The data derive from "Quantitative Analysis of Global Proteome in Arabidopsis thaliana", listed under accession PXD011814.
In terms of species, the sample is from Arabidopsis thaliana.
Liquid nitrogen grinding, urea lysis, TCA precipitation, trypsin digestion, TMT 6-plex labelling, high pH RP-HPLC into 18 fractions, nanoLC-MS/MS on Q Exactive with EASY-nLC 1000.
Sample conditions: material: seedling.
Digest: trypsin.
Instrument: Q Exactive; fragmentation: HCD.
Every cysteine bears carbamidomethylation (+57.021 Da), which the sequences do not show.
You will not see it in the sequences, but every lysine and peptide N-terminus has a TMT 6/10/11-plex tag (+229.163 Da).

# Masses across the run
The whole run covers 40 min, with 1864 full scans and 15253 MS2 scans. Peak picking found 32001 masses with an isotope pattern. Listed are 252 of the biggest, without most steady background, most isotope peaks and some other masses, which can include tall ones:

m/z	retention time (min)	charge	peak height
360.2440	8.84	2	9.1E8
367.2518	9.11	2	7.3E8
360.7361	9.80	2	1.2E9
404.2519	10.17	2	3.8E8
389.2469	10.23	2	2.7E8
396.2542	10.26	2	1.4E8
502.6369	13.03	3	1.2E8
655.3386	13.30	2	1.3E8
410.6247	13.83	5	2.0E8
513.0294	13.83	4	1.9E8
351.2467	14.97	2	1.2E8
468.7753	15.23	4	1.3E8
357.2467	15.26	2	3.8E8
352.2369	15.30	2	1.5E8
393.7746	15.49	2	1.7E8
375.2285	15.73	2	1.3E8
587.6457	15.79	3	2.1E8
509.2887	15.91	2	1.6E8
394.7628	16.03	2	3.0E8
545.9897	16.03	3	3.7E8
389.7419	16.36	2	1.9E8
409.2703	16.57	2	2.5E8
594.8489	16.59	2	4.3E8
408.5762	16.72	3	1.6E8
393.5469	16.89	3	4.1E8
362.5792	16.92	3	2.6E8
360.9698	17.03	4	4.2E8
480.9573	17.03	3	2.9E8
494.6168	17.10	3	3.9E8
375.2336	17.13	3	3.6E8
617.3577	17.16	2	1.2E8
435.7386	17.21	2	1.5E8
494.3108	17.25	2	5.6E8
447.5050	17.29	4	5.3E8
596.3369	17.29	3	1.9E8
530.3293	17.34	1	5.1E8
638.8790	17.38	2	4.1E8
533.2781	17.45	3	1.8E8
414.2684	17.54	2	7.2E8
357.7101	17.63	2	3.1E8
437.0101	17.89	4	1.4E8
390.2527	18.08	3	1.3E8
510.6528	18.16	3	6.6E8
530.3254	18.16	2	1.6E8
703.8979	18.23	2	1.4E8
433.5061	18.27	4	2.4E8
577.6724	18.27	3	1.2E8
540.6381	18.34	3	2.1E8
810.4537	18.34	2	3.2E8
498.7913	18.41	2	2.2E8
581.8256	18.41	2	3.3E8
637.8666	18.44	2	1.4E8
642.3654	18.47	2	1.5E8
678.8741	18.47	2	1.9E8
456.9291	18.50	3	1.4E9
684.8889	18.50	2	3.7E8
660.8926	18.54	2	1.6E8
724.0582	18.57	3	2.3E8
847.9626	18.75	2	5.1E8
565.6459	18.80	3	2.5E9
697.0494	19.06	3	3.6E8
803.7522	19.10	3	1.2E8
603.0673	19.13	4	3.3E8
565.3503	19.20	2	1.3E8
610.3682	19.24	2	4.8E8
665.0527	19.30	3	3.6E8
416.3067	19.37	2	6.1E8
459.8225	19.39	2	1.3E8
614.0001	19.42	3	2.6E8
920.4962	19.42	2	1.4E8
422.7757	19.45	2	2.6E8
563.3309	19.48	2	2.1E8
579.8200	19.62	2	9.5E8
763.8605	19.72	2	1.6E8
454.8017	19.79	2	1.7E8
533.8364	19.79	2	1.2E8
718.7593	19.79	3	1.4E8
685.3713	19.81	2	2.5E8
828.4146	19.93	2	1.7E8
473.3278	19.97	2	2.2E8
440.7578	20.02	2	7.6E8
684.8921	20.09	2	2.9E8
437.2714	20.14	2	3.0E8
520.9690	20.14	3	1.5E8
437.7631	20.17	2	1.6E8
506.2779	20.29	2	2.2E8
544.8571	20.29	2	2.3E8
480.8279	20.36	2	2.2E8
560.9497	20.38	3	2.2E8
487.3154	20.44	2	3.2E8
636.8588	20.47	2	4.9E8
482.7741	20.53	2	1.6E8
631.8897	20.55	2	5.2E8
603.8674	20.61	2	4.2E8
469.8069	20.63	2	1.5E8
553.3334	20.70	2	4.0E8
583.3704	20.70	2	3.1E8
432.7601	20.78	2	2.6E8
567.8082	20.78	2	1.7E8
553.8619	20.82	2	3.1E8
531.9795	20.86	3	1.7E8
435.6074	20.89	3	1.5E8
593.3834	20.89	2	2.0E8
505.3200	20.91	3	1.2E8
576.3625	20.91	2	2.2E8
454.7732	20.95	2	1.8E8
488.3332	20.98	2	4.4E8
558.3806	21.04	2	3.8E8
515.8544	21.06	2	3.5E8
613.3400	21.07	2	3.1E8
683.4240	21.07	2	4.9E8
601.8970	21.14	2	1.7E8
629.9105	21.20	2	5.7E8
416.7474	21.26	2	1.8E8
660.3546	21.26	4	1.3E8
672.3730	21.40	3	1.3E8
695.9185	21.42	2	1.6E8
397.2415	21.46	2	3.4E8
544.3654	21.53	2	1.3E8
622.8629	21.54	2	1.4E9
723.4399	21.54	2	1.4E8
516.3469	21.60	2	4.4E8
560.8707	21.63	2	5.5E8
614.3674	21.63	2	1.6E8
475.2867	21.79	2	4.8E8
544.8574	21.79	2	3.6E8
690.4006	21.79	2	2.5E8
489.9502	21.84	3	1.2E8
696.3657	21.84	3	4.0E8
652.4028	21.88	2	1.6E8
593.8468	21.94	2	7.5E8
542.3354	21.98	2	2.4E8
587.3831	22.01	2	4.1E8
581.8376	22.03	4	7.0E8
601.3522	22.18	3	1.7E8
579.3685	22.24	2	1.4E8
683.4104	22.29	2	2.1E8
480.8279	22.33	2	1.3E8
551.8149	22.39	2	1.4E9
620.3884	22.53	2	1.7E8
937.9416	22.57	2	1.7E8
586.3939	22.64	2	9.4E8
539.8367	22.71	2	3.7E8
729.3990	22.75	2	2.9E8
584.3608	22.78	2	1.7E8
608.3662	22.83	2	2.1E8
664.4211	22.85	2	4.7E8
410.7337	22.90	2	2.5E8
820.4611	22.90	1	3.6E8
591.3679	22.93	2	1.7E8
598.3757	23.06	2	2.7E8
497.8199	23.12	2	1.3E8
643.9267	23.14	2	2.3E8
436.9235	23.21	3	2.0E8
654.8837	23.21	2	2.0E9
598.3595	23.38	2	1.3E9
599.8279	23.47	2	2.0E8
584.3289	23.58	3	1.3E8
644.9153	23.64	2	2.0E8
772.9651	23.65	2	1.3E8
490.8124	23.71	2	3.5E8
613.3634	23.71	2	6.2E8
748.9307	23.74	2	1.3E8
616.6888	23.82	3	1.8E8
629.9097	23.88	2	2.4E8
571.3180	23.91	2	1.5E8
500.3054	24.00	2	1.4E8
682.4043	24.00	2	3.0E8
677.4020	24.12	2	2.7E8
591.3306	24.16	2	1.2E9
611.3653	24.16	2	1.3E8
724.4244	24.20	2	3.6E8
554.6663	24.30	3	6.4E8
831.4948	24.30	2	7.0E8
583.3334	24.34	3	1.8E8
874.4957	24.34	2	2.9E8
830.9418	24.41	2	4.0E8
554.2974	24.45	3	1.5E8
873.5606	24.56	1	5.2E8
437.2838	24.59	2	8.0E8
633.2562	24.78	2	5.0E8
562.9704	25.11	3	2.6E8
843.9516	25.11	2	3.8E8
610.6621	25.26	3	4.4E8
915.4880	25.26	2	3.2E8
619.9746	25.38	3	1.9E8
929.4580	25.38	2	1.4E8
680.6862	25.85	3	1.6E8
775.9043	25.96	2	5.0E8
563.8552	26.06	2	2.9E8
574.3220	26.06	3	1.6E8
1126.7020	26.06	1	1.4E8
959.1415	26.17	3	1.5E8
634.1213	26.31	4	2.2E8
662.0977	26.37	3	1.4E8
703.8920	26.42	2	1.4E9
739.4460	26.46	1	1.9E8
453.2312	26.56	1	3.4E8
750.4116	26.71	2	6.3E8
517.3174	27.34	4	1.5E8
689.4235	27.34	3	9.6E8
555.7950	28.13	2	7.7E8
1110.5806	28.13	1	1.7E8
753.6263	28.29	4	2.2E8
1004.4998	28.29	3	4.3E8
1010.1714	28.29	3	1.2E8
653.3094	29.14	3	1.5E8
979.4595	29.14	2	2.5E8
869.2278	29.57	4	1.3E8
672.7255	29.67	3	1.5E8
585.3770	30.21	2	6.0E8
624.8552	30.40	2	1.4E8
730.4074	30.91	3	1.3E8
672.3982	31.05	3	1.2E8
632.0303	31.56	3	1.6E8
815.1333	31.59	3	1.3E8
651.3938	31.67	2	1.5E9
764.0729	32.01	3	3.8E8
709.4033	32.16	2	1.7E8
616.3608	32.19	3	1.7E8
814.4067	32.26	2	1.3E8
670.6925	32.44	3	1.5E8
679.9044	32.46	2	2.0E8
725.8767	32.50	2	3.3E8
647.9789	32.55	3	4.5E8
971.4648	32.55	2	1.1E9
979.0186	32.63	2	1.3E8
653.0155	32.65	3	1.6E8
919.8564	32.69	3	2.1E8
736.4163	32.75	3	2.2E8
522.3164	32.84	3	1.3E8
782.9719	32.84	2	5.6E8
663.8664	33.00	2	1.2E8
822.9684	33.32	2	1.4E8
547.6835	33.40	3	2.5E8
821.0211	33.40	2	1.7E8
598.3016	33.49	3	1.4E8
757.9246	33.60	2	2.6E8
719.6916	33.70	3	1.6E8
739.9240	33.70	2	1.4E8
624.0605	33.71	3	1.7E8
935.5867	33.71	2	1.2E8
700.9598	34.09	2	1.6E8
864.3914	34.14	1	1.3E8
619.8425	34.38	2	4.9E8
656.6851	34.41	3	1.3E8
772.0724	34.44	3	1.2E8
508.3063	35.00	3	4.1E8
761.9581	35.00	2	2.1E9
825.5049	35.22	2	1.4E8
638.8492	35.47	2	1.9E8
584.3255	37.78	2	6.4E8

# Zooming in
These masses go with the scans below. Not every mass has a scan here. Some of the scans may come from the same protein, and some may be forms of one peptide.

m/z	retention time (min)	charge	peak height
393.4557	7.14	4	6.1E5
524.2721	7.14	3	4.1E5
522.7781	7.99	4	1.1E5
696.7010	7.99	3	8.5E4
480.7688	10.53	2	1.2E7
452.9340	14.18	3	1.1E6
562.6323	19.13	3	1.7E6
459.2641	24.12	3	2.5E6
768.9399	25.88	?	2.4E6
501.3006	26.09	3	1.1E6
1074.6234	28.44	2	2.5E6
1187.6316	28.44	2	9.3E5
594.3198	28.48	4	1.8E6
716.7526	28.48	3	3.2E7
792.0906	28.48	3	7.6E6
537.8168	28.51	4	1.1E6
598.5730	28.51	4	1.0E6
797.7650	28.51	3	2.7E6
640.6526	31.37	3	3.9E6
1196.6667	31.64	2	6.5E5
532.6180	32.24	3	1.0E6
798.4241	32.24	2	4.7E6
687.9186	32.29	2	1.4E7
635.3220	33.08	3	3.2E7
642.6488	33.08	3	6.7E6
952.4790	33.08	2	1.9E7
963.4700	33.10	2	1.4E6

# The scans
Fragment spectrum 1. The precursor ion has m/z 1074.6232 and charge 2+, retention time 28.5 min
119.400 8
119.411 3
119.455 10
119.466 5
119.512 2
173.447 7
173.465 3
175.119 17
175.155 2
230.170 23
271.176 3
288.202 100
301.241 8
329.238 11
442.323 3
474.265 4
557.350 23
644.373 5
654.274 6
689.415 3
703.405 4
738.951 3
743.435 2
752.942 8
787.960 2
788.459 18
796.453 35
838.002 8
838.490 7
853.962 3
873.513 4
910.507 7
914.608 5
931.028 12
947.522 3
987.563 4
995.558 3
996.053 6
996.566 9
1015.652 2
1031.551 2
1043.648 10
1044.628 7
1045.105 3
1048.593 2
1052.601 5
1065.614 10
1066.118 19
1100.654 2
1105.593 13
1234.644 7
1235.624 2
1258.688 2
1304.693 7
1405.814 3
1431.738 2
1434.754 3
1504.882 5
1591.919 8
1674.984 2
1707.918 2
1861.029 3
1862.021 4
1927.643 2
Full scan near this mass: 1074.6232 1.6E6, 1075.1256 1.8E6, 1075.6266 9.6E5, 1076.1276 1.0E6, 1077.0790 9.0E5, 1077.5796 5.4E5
Best hit: VLDKEGTGFVAVADLR (very high)
Identified fragments:
mz,ion
288.202,y2
796.453,y13(2+)
557.350,b3
230.170,cleaved tag
1066.118,parent-NH3(2+)
788.459,b11(2+)
175.119,y1
1105.593,y11
931.028,b14(2+)
329.238,b1
1043.648,b5
1065.614,parent-H2O(2+)
301.241,a1
752.942,b10(2+)
838.002,b12(2+)
1234.644,y12
910.507,y15(2+)
914.608,b4
1504.882,b10
644.373,y6
987.563,b15(2+)
873.513,b13(2+)
703.405,b9(2+)
1862.021,b14 iso1
474.265,y4
442.323,b2
1405.814,b9
271.176,y2-NH3
853.962,y14(2+)
947.522,y9
1861.029,b14
1015.652,a5
743.435,y7
1674.984,b12
1031.551,y10-NH3

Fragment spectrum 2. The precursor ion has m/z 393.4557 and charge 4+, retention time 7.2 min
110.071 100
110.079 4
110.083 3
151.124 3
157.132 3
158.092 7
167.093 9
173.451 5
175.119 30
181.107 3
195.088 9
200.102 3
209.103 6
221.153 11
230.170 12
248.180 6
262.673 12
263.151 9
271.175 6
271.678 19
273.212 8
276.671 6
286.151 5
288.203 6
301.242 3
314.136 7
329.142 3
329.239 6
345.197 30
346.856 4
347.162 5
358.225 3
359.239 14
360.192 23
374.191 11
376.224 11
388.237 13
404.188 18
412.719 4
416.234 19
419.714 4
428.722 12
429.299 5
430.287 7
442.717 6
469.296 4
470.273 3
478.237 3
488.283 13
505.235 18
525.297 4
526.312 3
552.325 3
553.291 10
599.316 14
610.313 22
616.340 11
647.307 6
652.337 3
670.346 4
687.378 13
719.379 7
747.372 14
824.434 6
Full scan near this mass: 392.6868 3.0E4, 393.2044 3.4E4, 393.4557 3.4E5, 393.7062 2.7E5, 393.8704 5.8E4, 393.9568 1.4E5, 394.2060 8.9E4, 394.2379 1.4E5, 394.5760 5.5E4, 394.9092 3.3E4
Best hit: DAHGHHAQEALR (very high)
Identified fragments:
mz,ion
110.071,H immonium
175.119,y1
345.197,b1
610.313,b4
416.234,b2
599.316,y5-NH3
747.372,b5
359.239,y3
488.283,y4
687.378,y6
388.237,a2
230.170,cleaved tag
374.191,b5(2+)
616.340,y5
553.291,b3
195.088,HG internal
167.093,HG-CO internal
719.379,a5
158.092,y1-NH3
288.203,y2
442.717,b6(2+)
824.434,y7
271.175,y2-NH3
209.103,AH internal
525.297,a3
412.719,y7(2+)
670.346,y6-NH3
181.107,AH-CO internal
470.273,y4-H2O
200.102,AQ internal
478.237,b7(2+)

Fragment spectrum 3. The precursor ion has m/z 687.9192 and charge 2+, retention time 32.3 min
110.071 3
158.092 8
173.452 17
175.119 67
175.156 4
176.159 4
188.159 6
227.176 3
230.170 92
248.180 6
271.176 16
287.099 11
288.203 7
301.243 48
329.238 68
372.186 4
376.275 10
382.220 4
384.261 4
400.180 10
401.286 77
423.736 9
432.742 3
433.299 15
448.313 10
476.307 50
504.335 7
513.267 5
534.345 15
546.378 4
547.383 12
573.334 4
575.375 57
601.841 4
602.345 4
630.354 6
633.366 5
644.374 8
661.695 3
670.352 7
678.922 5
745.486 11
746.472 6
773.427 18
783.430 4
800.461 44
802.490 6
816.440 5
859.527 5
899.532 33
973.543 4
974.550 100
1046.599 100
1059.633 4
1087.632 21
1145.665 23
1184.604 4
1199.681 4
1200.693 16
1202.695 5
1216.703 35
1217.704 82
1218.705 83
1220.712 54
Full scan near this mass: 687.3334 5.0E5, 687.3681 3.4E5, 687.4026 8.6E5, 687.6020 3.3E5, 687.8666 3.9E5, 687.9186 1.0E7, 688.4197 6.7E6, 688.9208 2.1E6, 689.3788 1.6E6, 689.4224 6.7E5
Best hit: VFVIGGGDILR (very high)
Identified fragments:
mz,ion
974.550,b8
1046.599,y10
230.170,cleaved tag
401.286,y3
329.238,b1
175.119,y1
575.375,b3
476.307,b2
301.243,a1
800.461,y8
899.532,y9
1087.632,b9
271.176,y2-NH3
547.383,a3
745.486,b5
287.099,GGGD internal
448.313,a2
158.092,y1-NH3
288.203,y2
670.352,y7-NH3
630.354,y6
859.527,b7
1059.633,a9
573.334,y5
384.261,y3-NH3
783.430,y8-NH3
227.176,IL internal

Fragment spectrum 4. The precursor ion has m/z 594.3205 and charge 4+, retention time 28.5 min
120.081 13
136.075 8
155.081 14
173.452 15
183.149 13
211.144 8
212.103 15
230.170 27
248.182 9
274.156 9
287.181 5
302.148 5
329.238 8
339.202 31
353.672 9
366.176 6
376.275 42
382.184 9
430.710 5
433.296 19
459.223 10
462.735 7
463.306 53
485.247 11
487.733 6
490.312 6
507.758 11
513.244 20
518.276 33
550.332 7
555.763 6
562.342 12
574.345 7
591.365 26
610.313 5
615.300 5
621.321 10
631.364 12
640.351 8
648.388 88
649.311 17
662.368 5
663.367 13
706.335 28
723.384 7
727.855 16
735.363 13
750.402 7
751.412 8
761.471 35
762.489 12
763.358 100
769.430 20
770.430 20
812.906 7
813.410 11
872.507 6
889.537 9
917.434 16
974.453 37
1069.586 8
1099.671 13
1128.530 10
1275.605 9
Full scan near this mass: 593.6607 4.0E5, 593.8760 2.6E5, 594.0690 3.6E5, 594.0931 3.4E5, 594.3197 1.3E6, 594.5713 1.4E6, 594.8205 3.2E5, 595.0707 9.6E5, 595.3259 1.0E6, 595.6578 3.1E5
Best hit: SSGGMGGPGGPGFPLQIGQSK (very high)
Identified fragments:
mz,ion
763.358,b7
648.388,y4
463.306,y2
376.275,y1
974.453,b10
761.471,y5
518.276,b4
339.202,PLQ internal
706.335,b6
230.170,cleaved tag
591.365,y3
513.244,PGGPGF internal
649.311,b5
917.434,b9
212.103,GGP internal
155.081,GP internal
1099.671,y8
735.363,a7
120.081,F immonium
183.149,PL-CO internal
631.364,y4-NH3
621.321,a5
1128.530,b12
1275.605,b13
211.144,PL internal
574.345,y3-NH3
550.332,y8(2+)
872.507,y6-NH3
366.176,PGGPG internal
287.181,y3-H2O(2+)
302.148,PGF internal

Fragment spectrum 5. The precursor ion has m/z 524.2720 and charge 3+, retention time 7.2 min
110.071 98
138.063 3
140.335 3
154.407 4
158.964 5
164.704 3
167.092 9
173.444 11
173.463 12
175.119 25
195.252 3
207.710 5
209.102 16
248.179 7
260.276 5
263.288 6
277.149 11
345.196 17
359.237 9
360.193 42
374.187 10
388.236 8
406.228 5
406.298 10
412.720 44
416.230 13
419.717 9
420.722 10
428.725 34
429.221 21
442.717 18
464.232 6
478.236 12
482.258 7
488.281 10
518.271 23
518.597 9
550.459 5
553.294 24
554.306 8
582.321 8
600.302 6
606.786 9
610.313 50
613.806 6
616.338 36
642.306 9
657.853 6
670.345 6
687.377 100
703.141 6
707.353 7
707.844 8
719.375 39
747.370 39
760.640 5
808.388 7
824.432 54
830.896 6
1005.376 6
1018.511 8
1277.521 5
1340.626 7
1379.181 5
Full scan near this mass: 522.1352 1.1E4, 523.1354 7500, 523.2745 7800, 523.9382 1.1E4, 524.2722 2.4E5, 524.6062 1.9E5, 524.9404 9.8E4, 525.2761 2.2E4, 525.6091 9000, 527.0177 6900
Same neutral mass as scan 2, in a different charge state and at about the same time. Shared peaks include scan 2's b7(2+), y1, y3, y4, y5, y6, y7 and y7(2+).
Best hit: DAHGHHAQEALR (very high)
Identified fragments:
mz,ion
687.377,y6
110.071,H immonium
824.432,y7
610.313,b4
412.720,y7(2+)
747.370,b5
719.375,a5
616.338,y5
175.119,y1
553.294,b3
518.271,parent-H2O(3+)
442.717,b6(2+)
345.196,b1
209.102,AH internal
416.230,b2
478.236,b7(2+)
277.149,b3(2+)
488.281,y4
374.187,b5(2+)
606.786,b9(2+)
359.237,y3
518.597,parent-NH3(3+)
642.306,b10(2+)
388.236,a2
582.321,a4
1018.511,y9
613.806,y11(2+)
670.345,y6-NH3

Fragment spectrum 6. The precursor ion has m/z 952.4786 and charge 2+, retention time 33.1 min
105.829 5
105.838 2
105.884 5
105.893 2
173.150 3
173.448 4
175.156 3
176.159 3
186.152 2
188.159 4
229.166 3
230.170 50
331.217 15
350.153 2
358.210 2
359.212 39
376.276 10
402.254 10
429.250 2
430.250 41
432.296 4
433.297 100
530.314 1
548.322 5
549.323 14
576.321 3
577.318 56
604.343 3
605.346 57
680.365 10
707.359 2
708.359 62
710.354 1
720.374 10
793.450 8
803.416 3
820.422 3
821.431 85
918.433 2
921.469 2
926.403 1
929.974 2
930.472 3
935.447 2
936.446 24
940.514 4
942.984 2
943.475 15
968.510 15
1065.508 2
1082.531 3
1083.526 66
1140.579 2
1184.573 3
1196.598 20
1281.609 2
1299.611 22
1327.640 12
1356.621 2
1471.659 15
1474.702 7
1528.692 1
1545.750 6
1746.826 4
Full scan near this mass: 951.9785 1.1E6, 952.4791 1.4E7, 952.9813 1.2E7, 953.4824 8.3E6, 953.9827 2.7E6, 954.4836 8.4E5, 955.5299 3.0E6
Best hit: EAFMLFDTDGDGK (very high)
Identified fragments:
mz,ion
433.297,y2
708.359,b4
605.346,y4
577.318,b3
230.170,cleaved tag
430.250,b2
359.212,b1
936.446,y7
1299.611,b9
1196.598,y9
331.217,a1
943.475,parent-H2O(2+)
968.510,b6
1471.659,b11
549.323,a3
1327.640,y10
680.365,a4
720.374,y5
376.276,y1
402.254,a2
1474.702,y11
1545.750,y12
548.322,y3
940.514,a6
803.416,y6-H2O
350.153,AFM internal
918.433,y7-H2O
1281.609,b9-H2O
1356.621,b10
1528.692,b12
530.314,y3-H2O

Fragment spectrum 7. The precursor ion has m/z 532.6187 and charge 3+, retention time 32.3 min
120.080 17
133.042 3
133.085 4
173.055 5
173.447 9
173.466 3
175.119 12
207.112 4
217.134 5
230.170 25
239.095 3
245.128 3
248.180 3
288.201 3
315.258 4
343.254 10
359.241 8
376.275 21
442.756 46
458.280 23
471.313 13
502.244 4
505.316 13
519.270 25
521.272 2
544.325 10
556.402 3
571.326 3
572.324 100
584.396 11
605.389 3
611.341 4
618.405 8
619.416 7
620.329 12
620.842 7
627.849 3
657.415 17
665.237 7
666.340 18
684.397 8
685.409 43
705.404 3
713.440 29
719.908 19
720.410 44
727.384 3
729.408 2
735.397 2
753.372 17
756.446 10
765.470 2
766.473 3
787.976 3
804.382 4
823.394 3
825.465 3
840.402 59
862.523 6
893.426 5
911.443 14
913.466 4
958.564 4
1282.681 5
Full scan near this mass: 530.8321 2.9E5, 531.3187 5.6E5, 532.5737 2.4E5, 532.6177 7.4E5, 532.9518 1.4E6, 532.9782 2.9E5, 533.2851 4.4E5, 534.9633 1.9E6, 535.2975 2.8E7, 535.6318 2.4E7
Best hit: LDNLASSFCALR (very high)
Identified fragments:
mz,ion
572.324,b3
840.402,y7
685.409,b4
519.270,y4
230.170,cleaved tag
458.280,b2
666.340,y5
753.372,y6
657.415,a4
120.080,F immonium
911.443,y8
175.119,y1
756.446,b5
343.254,b1
544.325,a3
359.241,y3
893.426,y8-H2O
315.258,a1
502.244,y4-NH3
825.465,b6-H2O
288.201,y2
133.042,C(cam) immonium

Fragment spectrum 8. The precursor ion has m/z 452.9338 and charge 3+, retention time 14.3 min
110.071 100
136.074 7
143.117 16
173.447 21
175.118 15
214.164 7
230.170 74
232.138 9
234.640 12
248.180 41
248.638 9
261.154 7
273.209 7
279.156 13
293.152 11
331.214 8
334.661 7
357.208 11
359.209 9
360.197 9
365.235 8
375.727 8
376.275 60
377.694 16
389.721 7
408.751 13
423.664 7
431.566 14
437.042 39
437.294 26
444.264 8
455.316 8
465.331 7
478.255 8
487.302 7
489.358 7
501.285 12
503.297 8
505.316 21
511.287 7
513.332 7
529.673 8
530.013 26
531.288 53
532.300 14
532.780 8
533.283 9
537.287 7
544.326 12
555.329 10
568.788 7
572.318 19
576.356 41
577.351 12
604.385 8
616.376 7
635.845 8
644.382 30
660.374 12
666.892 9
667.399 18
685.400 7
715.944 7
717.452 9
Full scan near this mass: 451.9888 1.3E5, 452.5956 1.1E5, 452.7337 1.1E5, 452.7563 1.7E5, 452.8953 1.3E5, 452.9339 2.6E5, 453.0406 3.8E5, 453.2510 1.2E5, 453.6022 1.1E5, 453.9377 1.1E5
Best hit: TAEIHAEK (high)
Identified fragments:
mz,ion
110.071,H immonium
230.170,cleaved tag
376.275,y1
531.288,b3
576.356,y3
644.382,b4
505.316,y2
357.208,y4(2+)
503.297,a3
331.214,b1
487.302,y2-H2O

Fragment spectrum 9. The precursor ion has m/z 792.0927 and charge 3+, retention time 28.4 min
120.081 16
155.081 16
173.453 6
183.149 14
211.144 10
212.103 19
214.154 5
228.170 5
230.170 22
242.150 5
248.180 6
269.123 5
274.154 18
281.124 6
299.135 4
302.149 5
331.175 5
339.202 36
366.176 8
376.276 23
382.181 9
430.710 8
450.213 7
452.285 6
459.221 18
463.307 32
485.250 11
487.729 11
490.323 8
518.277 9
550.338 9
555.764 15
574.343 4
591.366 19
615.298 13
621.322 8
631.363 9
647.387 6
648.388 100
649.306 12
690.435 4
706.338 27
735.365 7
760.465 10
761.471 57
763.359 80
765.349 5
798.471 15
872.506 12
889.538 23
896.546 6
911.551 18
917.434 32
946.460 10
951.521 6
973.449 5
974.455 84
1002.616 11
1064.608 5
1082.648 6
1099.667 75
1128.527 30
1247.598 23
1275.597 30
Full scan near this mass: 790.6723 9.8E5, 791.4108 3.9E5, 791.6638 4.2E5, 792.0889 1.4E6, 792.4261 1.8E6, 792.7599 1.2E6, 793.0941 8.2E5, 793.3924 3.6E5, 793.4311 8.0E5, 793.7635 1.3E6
Same neutral mass as scan 4, in a different charge state and at about the same time. The peaks in common include that scan's b13, y1, y2, y3, y4, y5, y8 and y8(2+).
Best hit: SSGGMGGPGGPGFPLQIGQSK (very high)
Identified fragments:
mz,ion
648.388,y4
974.455,b10
763.359,b7
1099.667,y8
761.471,y5
339.202,PLQ internal
917.434,b9
463.307,y2
1275.597,b13
1128.527,b12
706.338,b6
1247.598,a13
376.276,y1
230.170,cleaved tag
212.103,GGP internal
591.366,y3
155.081,GP internal
120.081,F immonium
183.149,PL-CO internal
872.506,y6-NH3
1002.616,y7
211.144,PL internal
946.460,a10
550.338,y8(2+)
518.277,b4
631.363,y4-NH3
366.176,PGGPG internal
735.365,a7
1082.648,y8-NH3
452.285,PLQI internal
269.123,GGPG internal
302.149,PGF internal
242.150,LQ internal
214.154,LQ-CO internal
574.343,y3-NH3

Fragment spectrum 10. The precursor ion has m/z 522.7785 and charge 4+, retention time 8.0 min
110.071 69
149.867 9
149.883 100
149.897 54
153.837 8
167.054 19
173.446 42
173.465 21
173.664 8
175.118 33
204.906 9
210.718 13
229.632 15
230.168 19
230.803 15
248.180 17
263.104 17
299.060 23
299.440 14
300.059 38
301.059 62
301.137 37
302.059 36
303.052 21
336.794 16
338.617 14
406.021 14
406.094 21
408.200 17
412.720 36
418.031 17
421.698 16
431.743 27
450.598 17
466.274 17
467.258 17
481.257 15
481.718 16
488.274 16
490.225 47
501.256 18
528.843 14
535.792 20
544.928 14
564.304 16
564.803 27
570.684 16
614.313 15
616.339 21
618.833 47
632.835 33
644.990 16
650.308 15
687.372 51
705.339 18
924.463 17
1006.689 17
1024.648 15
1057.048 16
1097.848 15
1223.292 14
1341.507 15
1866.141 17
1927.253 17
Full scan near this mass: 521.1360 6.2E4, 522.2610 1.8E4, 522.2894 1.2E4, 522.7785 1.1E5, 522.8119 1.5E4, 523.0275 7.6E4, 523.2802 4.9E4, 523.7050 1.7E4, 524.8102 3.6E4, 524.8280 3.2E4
Against scan 5, this peptide measures about 517.29 Da heavier. Shared peaks include scan 5's y1, y4, y5, y6 and y7(2+). Moved by the same mass, divided by the ion's charge: that scan's b3(2+) to 535.792 (b5(2+) here), b5(2+) to 632.835 (b7(2+) here).
Best hit: CKDAHGHHAQEALR (very high)
Identified fragments:
mz,ion
110.071,H immonium
687.372,y6
412.720,y7(2+)
632.835,b7(2+)
175.118,y1
431.743,b3(2+)
616.339,y5
535.792,b5(2+)
230.168,cleaved tag
501.256,y9-NH3(2+)
467.258,b4(2+)
564.304,b6(2+)
488.274,y4
481.257,y8(2+)

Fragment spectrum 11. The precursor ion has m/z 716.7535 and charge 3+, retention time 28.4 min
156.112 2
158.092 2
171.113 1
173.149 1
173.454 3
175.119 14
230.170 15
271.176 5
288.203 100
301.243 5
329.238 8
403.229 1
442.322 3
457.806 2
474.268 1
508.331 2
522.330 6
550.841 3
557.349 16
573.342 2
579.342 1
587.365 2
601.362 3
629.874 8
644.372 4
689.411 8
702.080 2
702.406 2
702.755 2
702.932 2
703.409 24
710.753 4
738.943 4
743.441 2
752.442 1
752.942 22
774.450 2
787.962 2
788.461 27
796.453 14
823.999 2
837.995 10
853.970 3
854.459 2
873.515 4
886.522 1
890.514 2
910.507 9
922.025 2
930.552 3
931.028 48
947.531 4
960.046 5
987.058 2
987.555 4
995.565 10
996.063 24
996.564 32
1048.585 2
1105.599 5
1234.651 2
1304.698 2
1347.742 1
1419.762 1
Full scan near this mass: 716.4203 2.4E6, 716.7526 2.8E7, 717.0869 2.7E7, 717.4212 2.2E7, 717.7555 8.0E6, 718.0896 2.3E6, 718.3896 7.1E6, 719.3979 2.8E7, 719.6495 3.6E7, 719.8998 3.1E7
The same neutral mass as scan 1, in a different charge state and at about the same time. Shared peaks include that scan's y6, y7, y9, y11, y12, y13(2+), y14(2+) and y15(2+).
Best hit: VLDKEGTGFVAVADLR (very high)
Identified fragments:
mz,ion
288.203,y2
931.028,b14(2+)
788.461,b11(2+)
703.409,b9(2+)
752.942,b10(2+)
557.349,b3
230.170,cleaved tag
796.453,y13(2+)
175.119,y1
837.995,b12(2+)
910.507,y15(2+)
629.874,b8(2+)
329.238,b1
522.330,b5(2+)
301.243,a1
1105.599,y11
271.176,y2-NH3
710.753,parent-H2O(3+)
947.531,y9
873.515,b13(2+)
644.372,y6
601.362,b7(2+)
853.970,y14(2+)
442.322,b2
550.841,b6(2+)
743.441,y7
158.092,y1-NH3
457.806,b4(2+)
922.025,b14-H2O(2+)
1234.651,y12
1048.585,y10
890.514,y8
171.113,VA internal
403.229,y3
474.268,y4

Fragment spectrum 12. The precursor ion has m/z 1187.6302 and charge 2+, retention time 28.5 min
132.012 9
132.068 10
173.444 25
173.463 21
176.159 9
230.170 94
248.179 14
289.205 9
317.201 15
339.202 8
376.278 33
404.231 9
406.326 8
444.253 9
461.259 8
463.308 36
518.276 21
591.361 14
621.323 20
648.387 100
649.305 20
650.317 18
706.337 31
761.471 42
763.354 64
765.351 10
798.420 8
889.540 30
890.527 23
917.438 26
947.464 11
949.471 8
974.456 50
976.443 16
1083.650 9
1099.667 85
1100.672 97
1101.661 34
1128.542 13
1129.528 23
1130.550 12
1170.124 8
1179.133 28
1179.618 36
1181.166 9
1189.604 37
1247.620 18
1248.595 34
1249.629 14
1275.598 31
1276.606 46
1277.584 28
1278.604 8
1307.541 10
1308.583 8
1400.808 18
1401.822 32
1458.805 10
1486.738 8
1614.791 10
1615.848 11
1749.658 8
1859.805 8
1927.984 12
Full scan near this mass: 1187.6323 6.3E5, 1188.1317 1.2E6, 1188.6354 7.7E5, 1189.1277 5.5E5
The same neutral mass as scan 4, in a different charge state and at about the same time. The peaks in common include that scan's b12, b13, y1, y2, y3, y4, y5 and y8.
Best hit: SSGGMGGPGGPGFPLQIGQSK (very high)
Identified fragments:
mz,ion
648.387,y4
1100.672,y8 iso1
230.170,cleaved tag
1099.667,y8
763.354,b7
974.456,b10
1276.606,b13 iso1
761.471,y5
463.308,y2
376.278,y1
706.337,b6
1275.598,b13
889.540,y6
1179.133,parent-NH3(2+)
917.438,b9
518.276,b4
1400.808,y11
317.201,b1
591.361,y3
1128.542,b12
404.231,b2
289.205,a1
461.259,b3
339.202,PLQ internal

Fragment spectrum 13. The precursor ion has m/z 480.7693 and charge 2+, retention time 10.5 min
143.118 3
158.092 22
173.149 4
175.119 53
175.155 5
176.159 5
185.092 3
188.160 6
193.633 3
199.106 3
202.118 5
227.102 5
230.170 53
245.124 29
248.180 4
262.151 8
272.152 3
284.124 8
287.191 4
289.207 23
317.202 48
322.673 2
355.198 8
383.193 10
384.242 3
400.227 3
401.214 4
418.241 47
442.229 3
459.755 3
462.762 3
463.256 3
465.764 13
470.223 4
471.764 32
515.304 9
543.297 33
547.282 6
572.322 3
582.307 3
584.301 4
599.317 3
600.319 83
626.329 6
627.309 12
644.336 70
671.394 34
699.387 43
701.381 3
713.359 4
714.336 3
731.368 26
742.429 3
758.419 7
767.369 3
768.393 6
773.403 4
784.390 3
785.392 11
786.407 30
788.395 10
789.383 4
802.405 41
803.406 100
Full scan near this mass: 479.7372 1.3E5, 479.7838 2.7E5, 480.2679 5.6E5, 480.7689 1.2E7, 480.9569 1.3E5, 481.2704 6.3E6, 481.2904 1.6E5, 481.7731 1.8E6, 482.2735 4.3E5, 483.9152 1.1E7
Best hit: SPEGVSR (very high)
Identified fragments:
mz,ion
600.319,b4
644.336,y6
230.170,cleaved tag
175.119,y1
317.202,b1
418.241,y4
699.387,b5
671.394,a5
543.297,b3
471.764,parent-H2O(2+)
245.124,y2-NH3
289.207,a1
158.092,y1-NH3
627.309,y6-NH3
383.193,PEGV internal
515.304,a3
284.124,PEG internal
262.151,y2
547.282,y5
626.329,y6-H2O
227.102,PE internal
470.223,PEGVS internal
401.214,y4-NH3
199.106,PE-CO internal
400.227,y4-H2O
582.307,b4-H2O
572.322,a4
322.673,y6(2+)

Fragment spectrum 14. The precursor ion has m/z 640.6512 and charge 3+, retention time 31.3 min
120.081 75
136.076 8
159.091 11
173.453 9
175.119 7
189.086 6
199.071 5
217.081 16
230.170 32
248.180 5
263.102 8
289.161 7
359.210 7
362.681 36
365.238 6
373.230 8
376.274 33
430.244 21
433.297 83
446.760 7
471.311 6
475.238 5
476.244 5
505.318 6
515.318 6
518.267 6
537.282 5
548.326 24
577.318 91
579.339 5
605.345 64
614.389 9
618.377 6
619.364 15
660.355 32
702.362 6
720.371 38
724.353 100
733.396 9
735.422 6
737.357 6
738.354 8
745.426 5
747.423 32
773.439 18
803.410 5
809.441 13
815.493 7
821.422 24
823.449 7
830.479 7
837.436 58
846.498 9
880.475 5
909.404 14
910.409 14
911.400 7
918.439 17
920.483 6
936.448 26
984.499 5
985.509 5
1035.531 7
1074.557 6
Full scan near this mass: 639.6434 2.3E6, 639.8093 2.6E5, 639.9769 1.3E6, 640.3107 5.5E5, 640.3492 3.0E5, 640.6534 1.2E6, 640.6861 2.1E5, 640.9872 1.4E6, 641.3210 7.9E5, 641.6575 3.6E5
Compared with scan 6, this peptide measures about 15.99 Da heavier. The peaks in common include that scan's b2, b3, y1, y2, y3, y4, y5 and y7. Moved by the same mass: scan 6's b4 to 724.353, b6 to 984.499.
Best hit: EAFM(+15.99)LFDTDGDGK (very high)
Identified fragments:
mz,ion
724.353,b4
577.318,b3
433.297,y2
120.081,F immonium
605.345,y4
837.436,b5
720.371,y5
376.274,y1
230.170,cleaved tag
660.355,b4-CH4SO
936.448,y7
548.326,y3
821.422,y6
430.244,b2
773.439,b5-CH4SO
918.439,y7-H2O
217.081,DT internal
809.441,a5
263.102,FD internal
359.210,b1
1035.531,b7-CH4SO
702.362,y5-H2O
189.086,DT-CO internal
199.071,DT-H2O internal
985.509,b6 iso1
984.499,b6
803.410,y6-H2O

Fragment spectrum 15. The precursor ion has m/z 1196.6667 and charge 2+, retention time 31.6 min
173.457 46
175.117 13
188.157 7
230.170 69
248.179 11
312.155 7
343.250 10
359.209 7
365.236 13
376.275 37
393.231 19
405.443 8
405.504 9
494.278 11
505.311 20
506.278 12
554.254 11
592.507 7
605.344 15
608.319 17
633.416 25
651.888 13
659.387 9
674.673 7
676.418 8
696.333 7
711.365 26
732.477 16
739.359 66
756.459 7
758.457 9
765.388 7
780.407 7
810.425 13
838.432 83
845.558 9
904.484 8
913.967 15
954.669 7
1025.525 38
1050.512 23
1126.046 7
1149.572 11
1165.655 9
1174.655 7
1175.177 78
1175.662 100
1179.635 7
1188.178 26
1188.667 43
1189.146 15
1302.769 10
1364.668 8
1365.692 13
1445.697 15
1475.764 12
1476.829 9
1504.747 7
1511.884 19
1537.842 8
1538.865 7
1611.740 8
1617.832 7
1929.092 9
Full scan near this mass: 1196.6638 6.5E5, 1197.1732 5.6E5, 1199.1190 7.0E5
Best hit: no reliable match

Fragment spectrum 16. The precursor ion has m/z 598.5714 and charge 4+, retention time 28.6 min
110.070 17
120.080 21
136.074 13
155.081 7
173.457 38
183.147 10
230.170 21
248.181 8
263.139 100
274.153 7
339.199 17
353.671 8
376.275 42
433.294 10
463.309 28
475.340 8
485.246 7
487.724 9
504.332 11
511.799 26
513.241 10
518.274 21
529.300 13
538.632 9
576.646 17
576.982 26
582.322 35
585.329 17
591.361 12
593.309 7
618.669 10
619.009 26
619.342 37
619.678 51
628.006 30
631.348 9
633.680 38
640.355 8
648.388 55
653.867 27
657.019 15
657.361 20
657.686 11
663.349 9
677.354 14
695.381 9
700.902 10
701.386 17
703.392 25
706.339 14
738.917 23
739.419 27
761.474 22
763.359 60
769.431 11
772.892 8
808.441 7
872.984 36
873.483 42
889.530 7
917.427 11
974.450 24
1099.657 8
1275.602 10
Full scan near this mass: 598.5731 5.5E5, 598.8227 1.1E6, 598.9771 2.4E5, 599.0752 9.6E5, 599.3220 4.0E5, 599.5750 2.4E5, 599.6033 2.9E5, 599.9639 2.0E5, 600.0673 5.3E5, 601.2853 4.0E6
Best hit: SSGGMGGPGGP(+15.99)GFPLQIGQSK as its M+1 isotope (high) or SSGGMGGPGGPGFP(+15.99)LQIGQSK as its M+1 isotope (very low)
Positional isomers that this scan does not fully resolve.
Identified fragments (best match):
mz,ion
763.359,b7
648.388,y4
376.275,y1
463.309,y2
974.450,b10
761.474,y5
518.274,b4
230.170,cleaved tag
120.080,F immonium
339.199,PLQ internal
706.339,b6
591.361,y3
917.427,b9
1099.657,y8
889.530,y6

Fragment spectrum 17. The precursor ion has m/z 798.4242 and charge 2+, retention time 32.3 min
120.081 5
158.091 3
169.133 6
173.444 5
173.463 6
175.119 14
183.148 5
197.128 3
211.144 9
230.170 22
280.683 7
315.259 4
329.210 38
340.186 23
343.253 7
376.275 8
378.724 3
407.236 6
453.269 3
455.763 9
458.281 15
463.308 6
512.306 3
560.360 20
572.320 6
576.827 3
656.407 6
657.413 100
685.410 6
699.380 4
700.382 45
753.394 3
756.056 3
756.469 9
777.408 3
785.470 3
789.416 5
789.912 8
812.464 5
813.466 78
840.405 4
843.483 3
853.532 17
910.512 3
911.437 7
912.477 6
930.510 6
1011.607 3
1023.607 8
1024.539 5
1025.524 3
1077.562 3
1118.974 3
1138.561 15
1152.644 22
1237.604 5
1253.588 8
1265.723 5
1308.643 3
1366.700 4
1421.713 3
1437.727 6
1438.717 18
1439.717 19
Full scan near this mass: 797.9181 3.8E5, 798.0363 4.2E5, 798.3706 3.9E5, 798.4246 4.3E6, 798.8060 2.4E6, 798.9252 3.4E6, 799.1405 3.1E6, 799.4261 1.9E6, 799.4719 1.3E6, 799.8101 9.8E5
The same neutral mass as scan 7, in a different charge state and at about the same time. Shared peaks include scan 7's b1, b2, b3, b4, y1, y7 and y8.
Best hit: LDNLASSFCALR (very high)
Identified fragments:
mz,ion
657.413,a4
230.170,cleaved tag
1138.561,y10
458.281,b2
175.119,y1
789.912,parent-NH3(2+)
1253.588,y11
343.253,b1
911.437,y8
685.410,b4
930.510,b7
572.320,b3
120.081,F immonium
1024.539,y9
789.416,parent-H2O(2+)
1237.604,b9
840.405,y7
315.259,a1
843.483,b6
1421.713,b11
1308.643,b10
1077.562,b8
158.091,y1-NH3

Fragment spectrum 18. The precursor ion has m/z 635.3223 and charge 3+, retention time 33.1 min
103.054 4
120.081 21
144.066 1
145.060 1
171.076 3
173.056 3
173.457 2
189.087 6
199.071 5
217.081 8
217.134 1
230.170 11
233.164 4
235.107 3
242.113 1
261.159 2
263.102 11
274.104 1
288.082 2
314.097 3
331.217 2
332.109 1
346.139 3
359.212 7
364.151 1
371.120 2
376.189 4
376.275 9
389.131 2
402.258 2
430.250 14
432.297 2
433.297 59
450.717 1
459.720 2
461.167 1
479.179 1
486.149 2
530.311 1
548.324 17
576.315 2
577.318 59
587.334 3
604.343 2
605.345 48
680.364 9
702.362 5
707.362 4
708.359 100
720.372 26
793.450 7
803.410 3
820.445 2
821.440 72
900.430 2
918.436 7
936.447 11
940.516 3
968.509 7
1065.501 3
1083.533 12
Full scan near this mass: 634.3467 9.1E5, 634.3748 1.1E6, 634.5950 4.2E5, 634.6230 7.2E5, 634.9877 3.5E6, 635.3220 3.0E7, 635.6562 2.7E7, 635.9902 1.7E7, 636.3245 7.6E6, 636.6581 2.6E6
The same neutral mass as scan 6, in a different charge state and at about the same time. Shared peaks include scan 6's b4, b6, y1, y2, y3, y4, y5 and y7.
Best hit: EAFMLFDTDGDGK (very high)
Identified fragments:
mz,ion
708.359,b4
821.440,b5
433.297,y2
577.318,b3
605.345,y4
720.372,y5
120.081,F immonium
548.324,y3
430.250,b2
1083.533,b7
936.447,y7
230.170,cleaved tag
263.102,FD internal
680.364,a4
376.275,y1
217.081,DT internal
918.436,y7-H2O
968.509,b6
359.212,b1
793.450,a5
189.087,DT-CO internal
199.071,DT-H2O internal
702.362,y5-H2O
376.189,LFD internal
233.164,LF-CO internal
803.410,y6-H2O
587.334,y4-H2O
314.097,DTD-H2O internal
235.107,FD-CO internal
346.139,FDT-H2O internal
1065.501,y8-H2O
940.516,a6
173.056,DG internal
261.159,LF internal
402.258,a2
389.131,DTDG internal
331.217,a1
288.082,DGD internal
459.720,y7-H2O(2+)
364.151,FDT internal
479.179,FDTD internal
530.311,y3-H2O
145.060,DG-CO internal
274.104,TDG internal
332.109,DTD internal

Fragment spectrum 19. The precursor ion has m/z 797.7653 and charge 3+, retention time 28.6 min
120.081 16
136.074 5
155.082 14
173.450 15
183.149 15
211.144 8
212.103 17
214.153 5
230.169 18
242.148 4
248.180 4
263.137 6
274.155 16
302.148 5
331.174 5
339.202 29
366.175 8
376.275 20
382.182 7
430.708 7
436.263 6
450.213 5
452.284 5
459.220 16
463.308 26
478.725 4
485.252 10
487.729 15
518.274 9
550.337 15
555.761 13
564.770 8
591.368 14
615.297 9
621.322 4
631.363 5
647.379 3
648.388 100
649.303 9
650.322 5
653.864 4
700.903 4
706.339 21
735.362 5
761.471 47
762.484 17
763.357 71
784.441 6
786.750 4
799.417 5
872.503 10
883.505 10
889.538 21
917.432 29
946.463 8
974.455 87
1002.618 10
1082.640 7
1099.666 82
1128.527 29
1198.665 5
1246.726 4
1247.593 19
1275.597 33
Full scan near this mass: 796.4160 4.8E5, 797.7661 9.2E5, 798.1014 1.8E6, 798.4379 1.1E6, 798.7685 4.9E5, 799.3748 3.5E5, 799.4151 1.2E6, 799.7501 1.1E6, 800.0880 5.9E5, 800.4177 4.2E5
Best hit: SSGGMGGPGGP(+15.99)GFPLQIGQSK as its M+1 isotope (high)
Identified fragments:
mz,ion
648.388,y4
974.455,b10
1099.666,y8
763.357,b7
761.471,y5
917.432,b9
339.202,PLQ internal
463.308,y2
889.538,y6
706.339,b6
376.275,y1
230.169,cleaved tag
212.103,GGP internal
120.081,F immonium
550.337,y8(2+)
183.149,PL-CO internal
155.082,GP internal
591.368,y3
872.503,y6-NH3
1002.618,y7
518.274,b4
211.144,PL internal
946.463,a10
1082.640,y8-NH3
436.263,y6-H2O(2+)
631.363,y4-NH3
452.284,PLQI internal
214.153,LQ-CO internal
302.148,GFP internal
735.362,a7
1246.726,y9
242.148,LQ internal

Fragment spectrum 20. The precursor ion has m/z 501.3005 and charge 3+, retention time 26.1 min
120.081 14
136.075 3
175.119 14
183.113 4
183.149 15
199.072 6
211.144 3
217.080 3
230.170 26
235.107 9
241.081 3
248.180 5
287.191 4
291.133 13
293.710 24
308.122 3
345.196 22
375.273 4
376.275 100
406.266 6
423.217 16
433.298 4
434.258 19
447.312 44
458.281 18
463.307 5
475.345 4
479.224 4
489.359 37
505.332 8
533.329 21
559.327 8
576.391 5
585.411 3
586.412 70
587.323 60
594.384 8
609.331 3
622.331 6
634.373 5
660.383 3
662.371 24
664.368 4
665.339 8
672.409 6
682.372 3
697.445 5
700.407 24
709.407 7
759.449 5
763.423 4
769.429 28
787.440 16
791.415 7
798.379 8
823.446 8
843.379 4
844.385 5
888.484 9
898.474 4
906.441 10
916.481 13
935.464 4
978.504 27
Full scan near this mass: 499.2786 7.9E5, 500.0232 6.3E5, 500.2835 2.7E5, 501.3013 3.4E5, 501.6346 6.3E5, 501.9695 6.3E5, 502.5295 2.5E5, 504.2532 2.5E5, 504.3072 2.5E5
Best hit: N(+0.98)LELSEPIK (very high)
Identified fragments:
mz,ion
376.275,y1
586.412,y3
587.323,b3
489.359,y2
769.429,b5-H2O
230.170,cleaved tag
293.710,y3(2+)
700.407,b4
345.196,b1
458.281,b2
787.440,b5
183.149,PI-CO internal
916.481,b6
888.484,a6
559.327,a3
199.072,SE-H2O internal
672.409,a4
697.445,y4-H2O
759.449,a5
898.474,b6-H2O
217.080,SE internal
211.144,PI internal

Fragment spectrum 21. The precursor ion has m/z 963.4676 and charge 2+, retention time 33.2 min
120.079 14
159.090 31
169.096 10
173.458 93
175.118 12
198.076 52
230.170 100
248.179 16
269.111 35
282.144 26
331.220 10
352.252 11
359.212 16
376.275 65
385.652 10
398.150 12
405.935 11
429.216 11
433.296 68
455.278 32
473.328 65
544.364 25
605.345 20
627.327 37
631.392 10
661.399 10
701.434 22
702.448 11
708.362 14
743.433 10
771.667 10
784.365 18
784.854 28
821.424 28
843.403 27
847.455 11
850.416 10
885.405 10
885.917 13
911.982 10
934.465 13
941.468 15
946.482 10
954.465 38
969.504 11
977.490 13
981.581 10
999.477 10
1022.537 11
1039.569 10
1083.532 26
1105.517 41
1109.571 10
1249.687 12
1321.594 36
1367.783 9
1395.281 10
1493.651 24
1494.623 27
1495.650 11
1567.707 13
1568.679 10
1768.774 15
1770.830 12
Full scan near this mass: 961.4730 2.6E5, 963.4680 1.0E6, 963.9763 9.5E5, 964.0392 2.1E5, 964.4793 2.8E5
Compared with scan 18, this peptide measures about 21.98 Da heavier. Recurring here: that scan's b1, b4, y1, y2 and y4. Shifted by that mass: that scan's b7 to 1105.517.
Best hit: EAFMLFDTDGDGK with a sodium ion in place of a proton (+21.982 Da) (unlocalised) (high)
Identified fragments:
mz,ion
230.170,cleaved tag
433.296,y2
376.275,y1
1105.517,b7
954.465,parent-H2O(2+)
1321.594,b9
821.424,y6
1493.651,b11
605.345,y4
784.365,y12(2+)
359.212,b1
708.362,b4
120.079,F immonium
1567.707,y12
331.220,a1

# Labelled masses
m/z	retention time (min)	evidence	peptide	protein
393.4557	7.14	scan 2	DAHGHHAQEALR	RPL10A (or a close relative)
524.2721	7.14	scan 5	DAHGHHAQEALR	RPL10A (or a close relative)
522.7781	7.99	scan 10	CKDAHGHHAQEALR	RPL10A (or a close relative)
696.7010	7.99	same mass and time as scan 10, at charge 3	CKDAHGHHAQEALR	RPL10A (or a close relative)
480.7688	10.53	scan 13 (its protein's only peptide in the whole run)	SPEGVSR	Alpha/beta-Hydrolases superfamily protein (A0A1P8AZN3) (rests on one peptide)
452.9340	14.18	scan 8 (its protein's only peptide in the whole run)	TAEIHAEK	At5g16730 (rests on one peptide)
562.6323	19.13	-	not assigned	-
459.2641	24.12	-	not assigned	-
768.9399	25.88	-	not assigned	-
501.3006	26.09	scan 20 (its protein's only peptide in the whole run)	N(+0.98)LELSEPIK	Similarity to ribosomal protein 30S subunit (Q9FLV3) (rests on one peptide)
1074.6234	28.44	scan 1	VLDKEGTGFVAVADLR	CML14 (or a close relative)
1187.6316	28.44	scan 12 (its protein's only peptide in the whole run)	SSGGMGGPGGPGFPLQIGQSK	FTSH8 (rests on one peptide)
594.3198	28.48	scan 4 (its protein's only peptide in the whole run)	SSGGMGGPGGPGFPLQIGQSK	FTSH8 (rests on one peptide)
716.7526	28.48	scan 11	VLDKEGTGFVAVADLR	CML14 (or a close relative)
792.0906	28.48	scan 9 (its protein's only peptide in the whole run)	SSGGMGGPGGPGFPLQIGQSK	FTSH8 (rests on one peptide)
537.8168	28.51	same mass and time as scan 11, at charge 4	VLDKEGTGFVAVADLR	CML14 (or a close relative)
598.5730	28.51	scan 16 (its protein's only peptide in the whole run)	SSGGMGGPGGP(+15.99)GFPLQIGQSK as its M+1 isotope (site uncertain)	FTSH8 (rests on one peptide)
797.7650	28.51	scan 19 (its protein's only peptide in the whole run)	SSGGMGGPGGP(+15.99)GFPLQIGQSK as its M+1 isotope	FTSH8 (rests on one peptide)
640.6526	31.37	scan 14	EAFM(+15.99)LFDTDGDGK	CML14 (or a close relative)
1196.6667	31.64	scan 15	not assigned	-
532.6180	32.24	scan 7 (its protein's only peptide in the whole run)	LDNLASSFCALR	aspartyl aminopeptidase (A0A7G2F5U0) (rests on one peptide)
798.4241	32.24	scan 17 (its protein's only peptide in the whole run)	LDNLASSFCALR	aspartyl aminopeptidase (A0A7G2F5U0) (rests on one peptide)
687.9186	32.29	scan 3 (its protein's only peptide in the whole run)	VFVIGGGDILR	THY-1 (or a close relative) (rests on one peptide)
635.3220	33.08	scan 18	EAFMLFDTDGDGK	CML14 (or a close relative)
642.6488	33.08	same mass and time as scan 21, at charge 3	EAFMLFDTDGDGK, carrying a sodium ion in place of a proton (+21.982 Da) at an undetermined site	CML14 (or a close relative)
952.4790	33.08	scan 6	EAFMLFDTDGDGK	CML14 (or a close relative)
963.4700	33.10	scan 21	EAFMLFDTDGDGK plus a sodium ion in place of a proton (+21.982 Da), site not determined	CML14 (or a close relative)

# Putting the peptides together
- Scans 1, 6, 11, 14, 18 and 21: 2 peptides of Probable calcium-binding protein CML14 (CML14, Q8VZ50). These scans cover residues 16-28 and 91-106 of its 148 residues. Each could also come from a close relative.
- Scans 2, 5 and 10: 2 peptides of Large ribosomal subunit protein uL16z (RPL10A, Q93VT9). These scans cover residues 140-153 of its 220 residues. Each could also come from a close relative.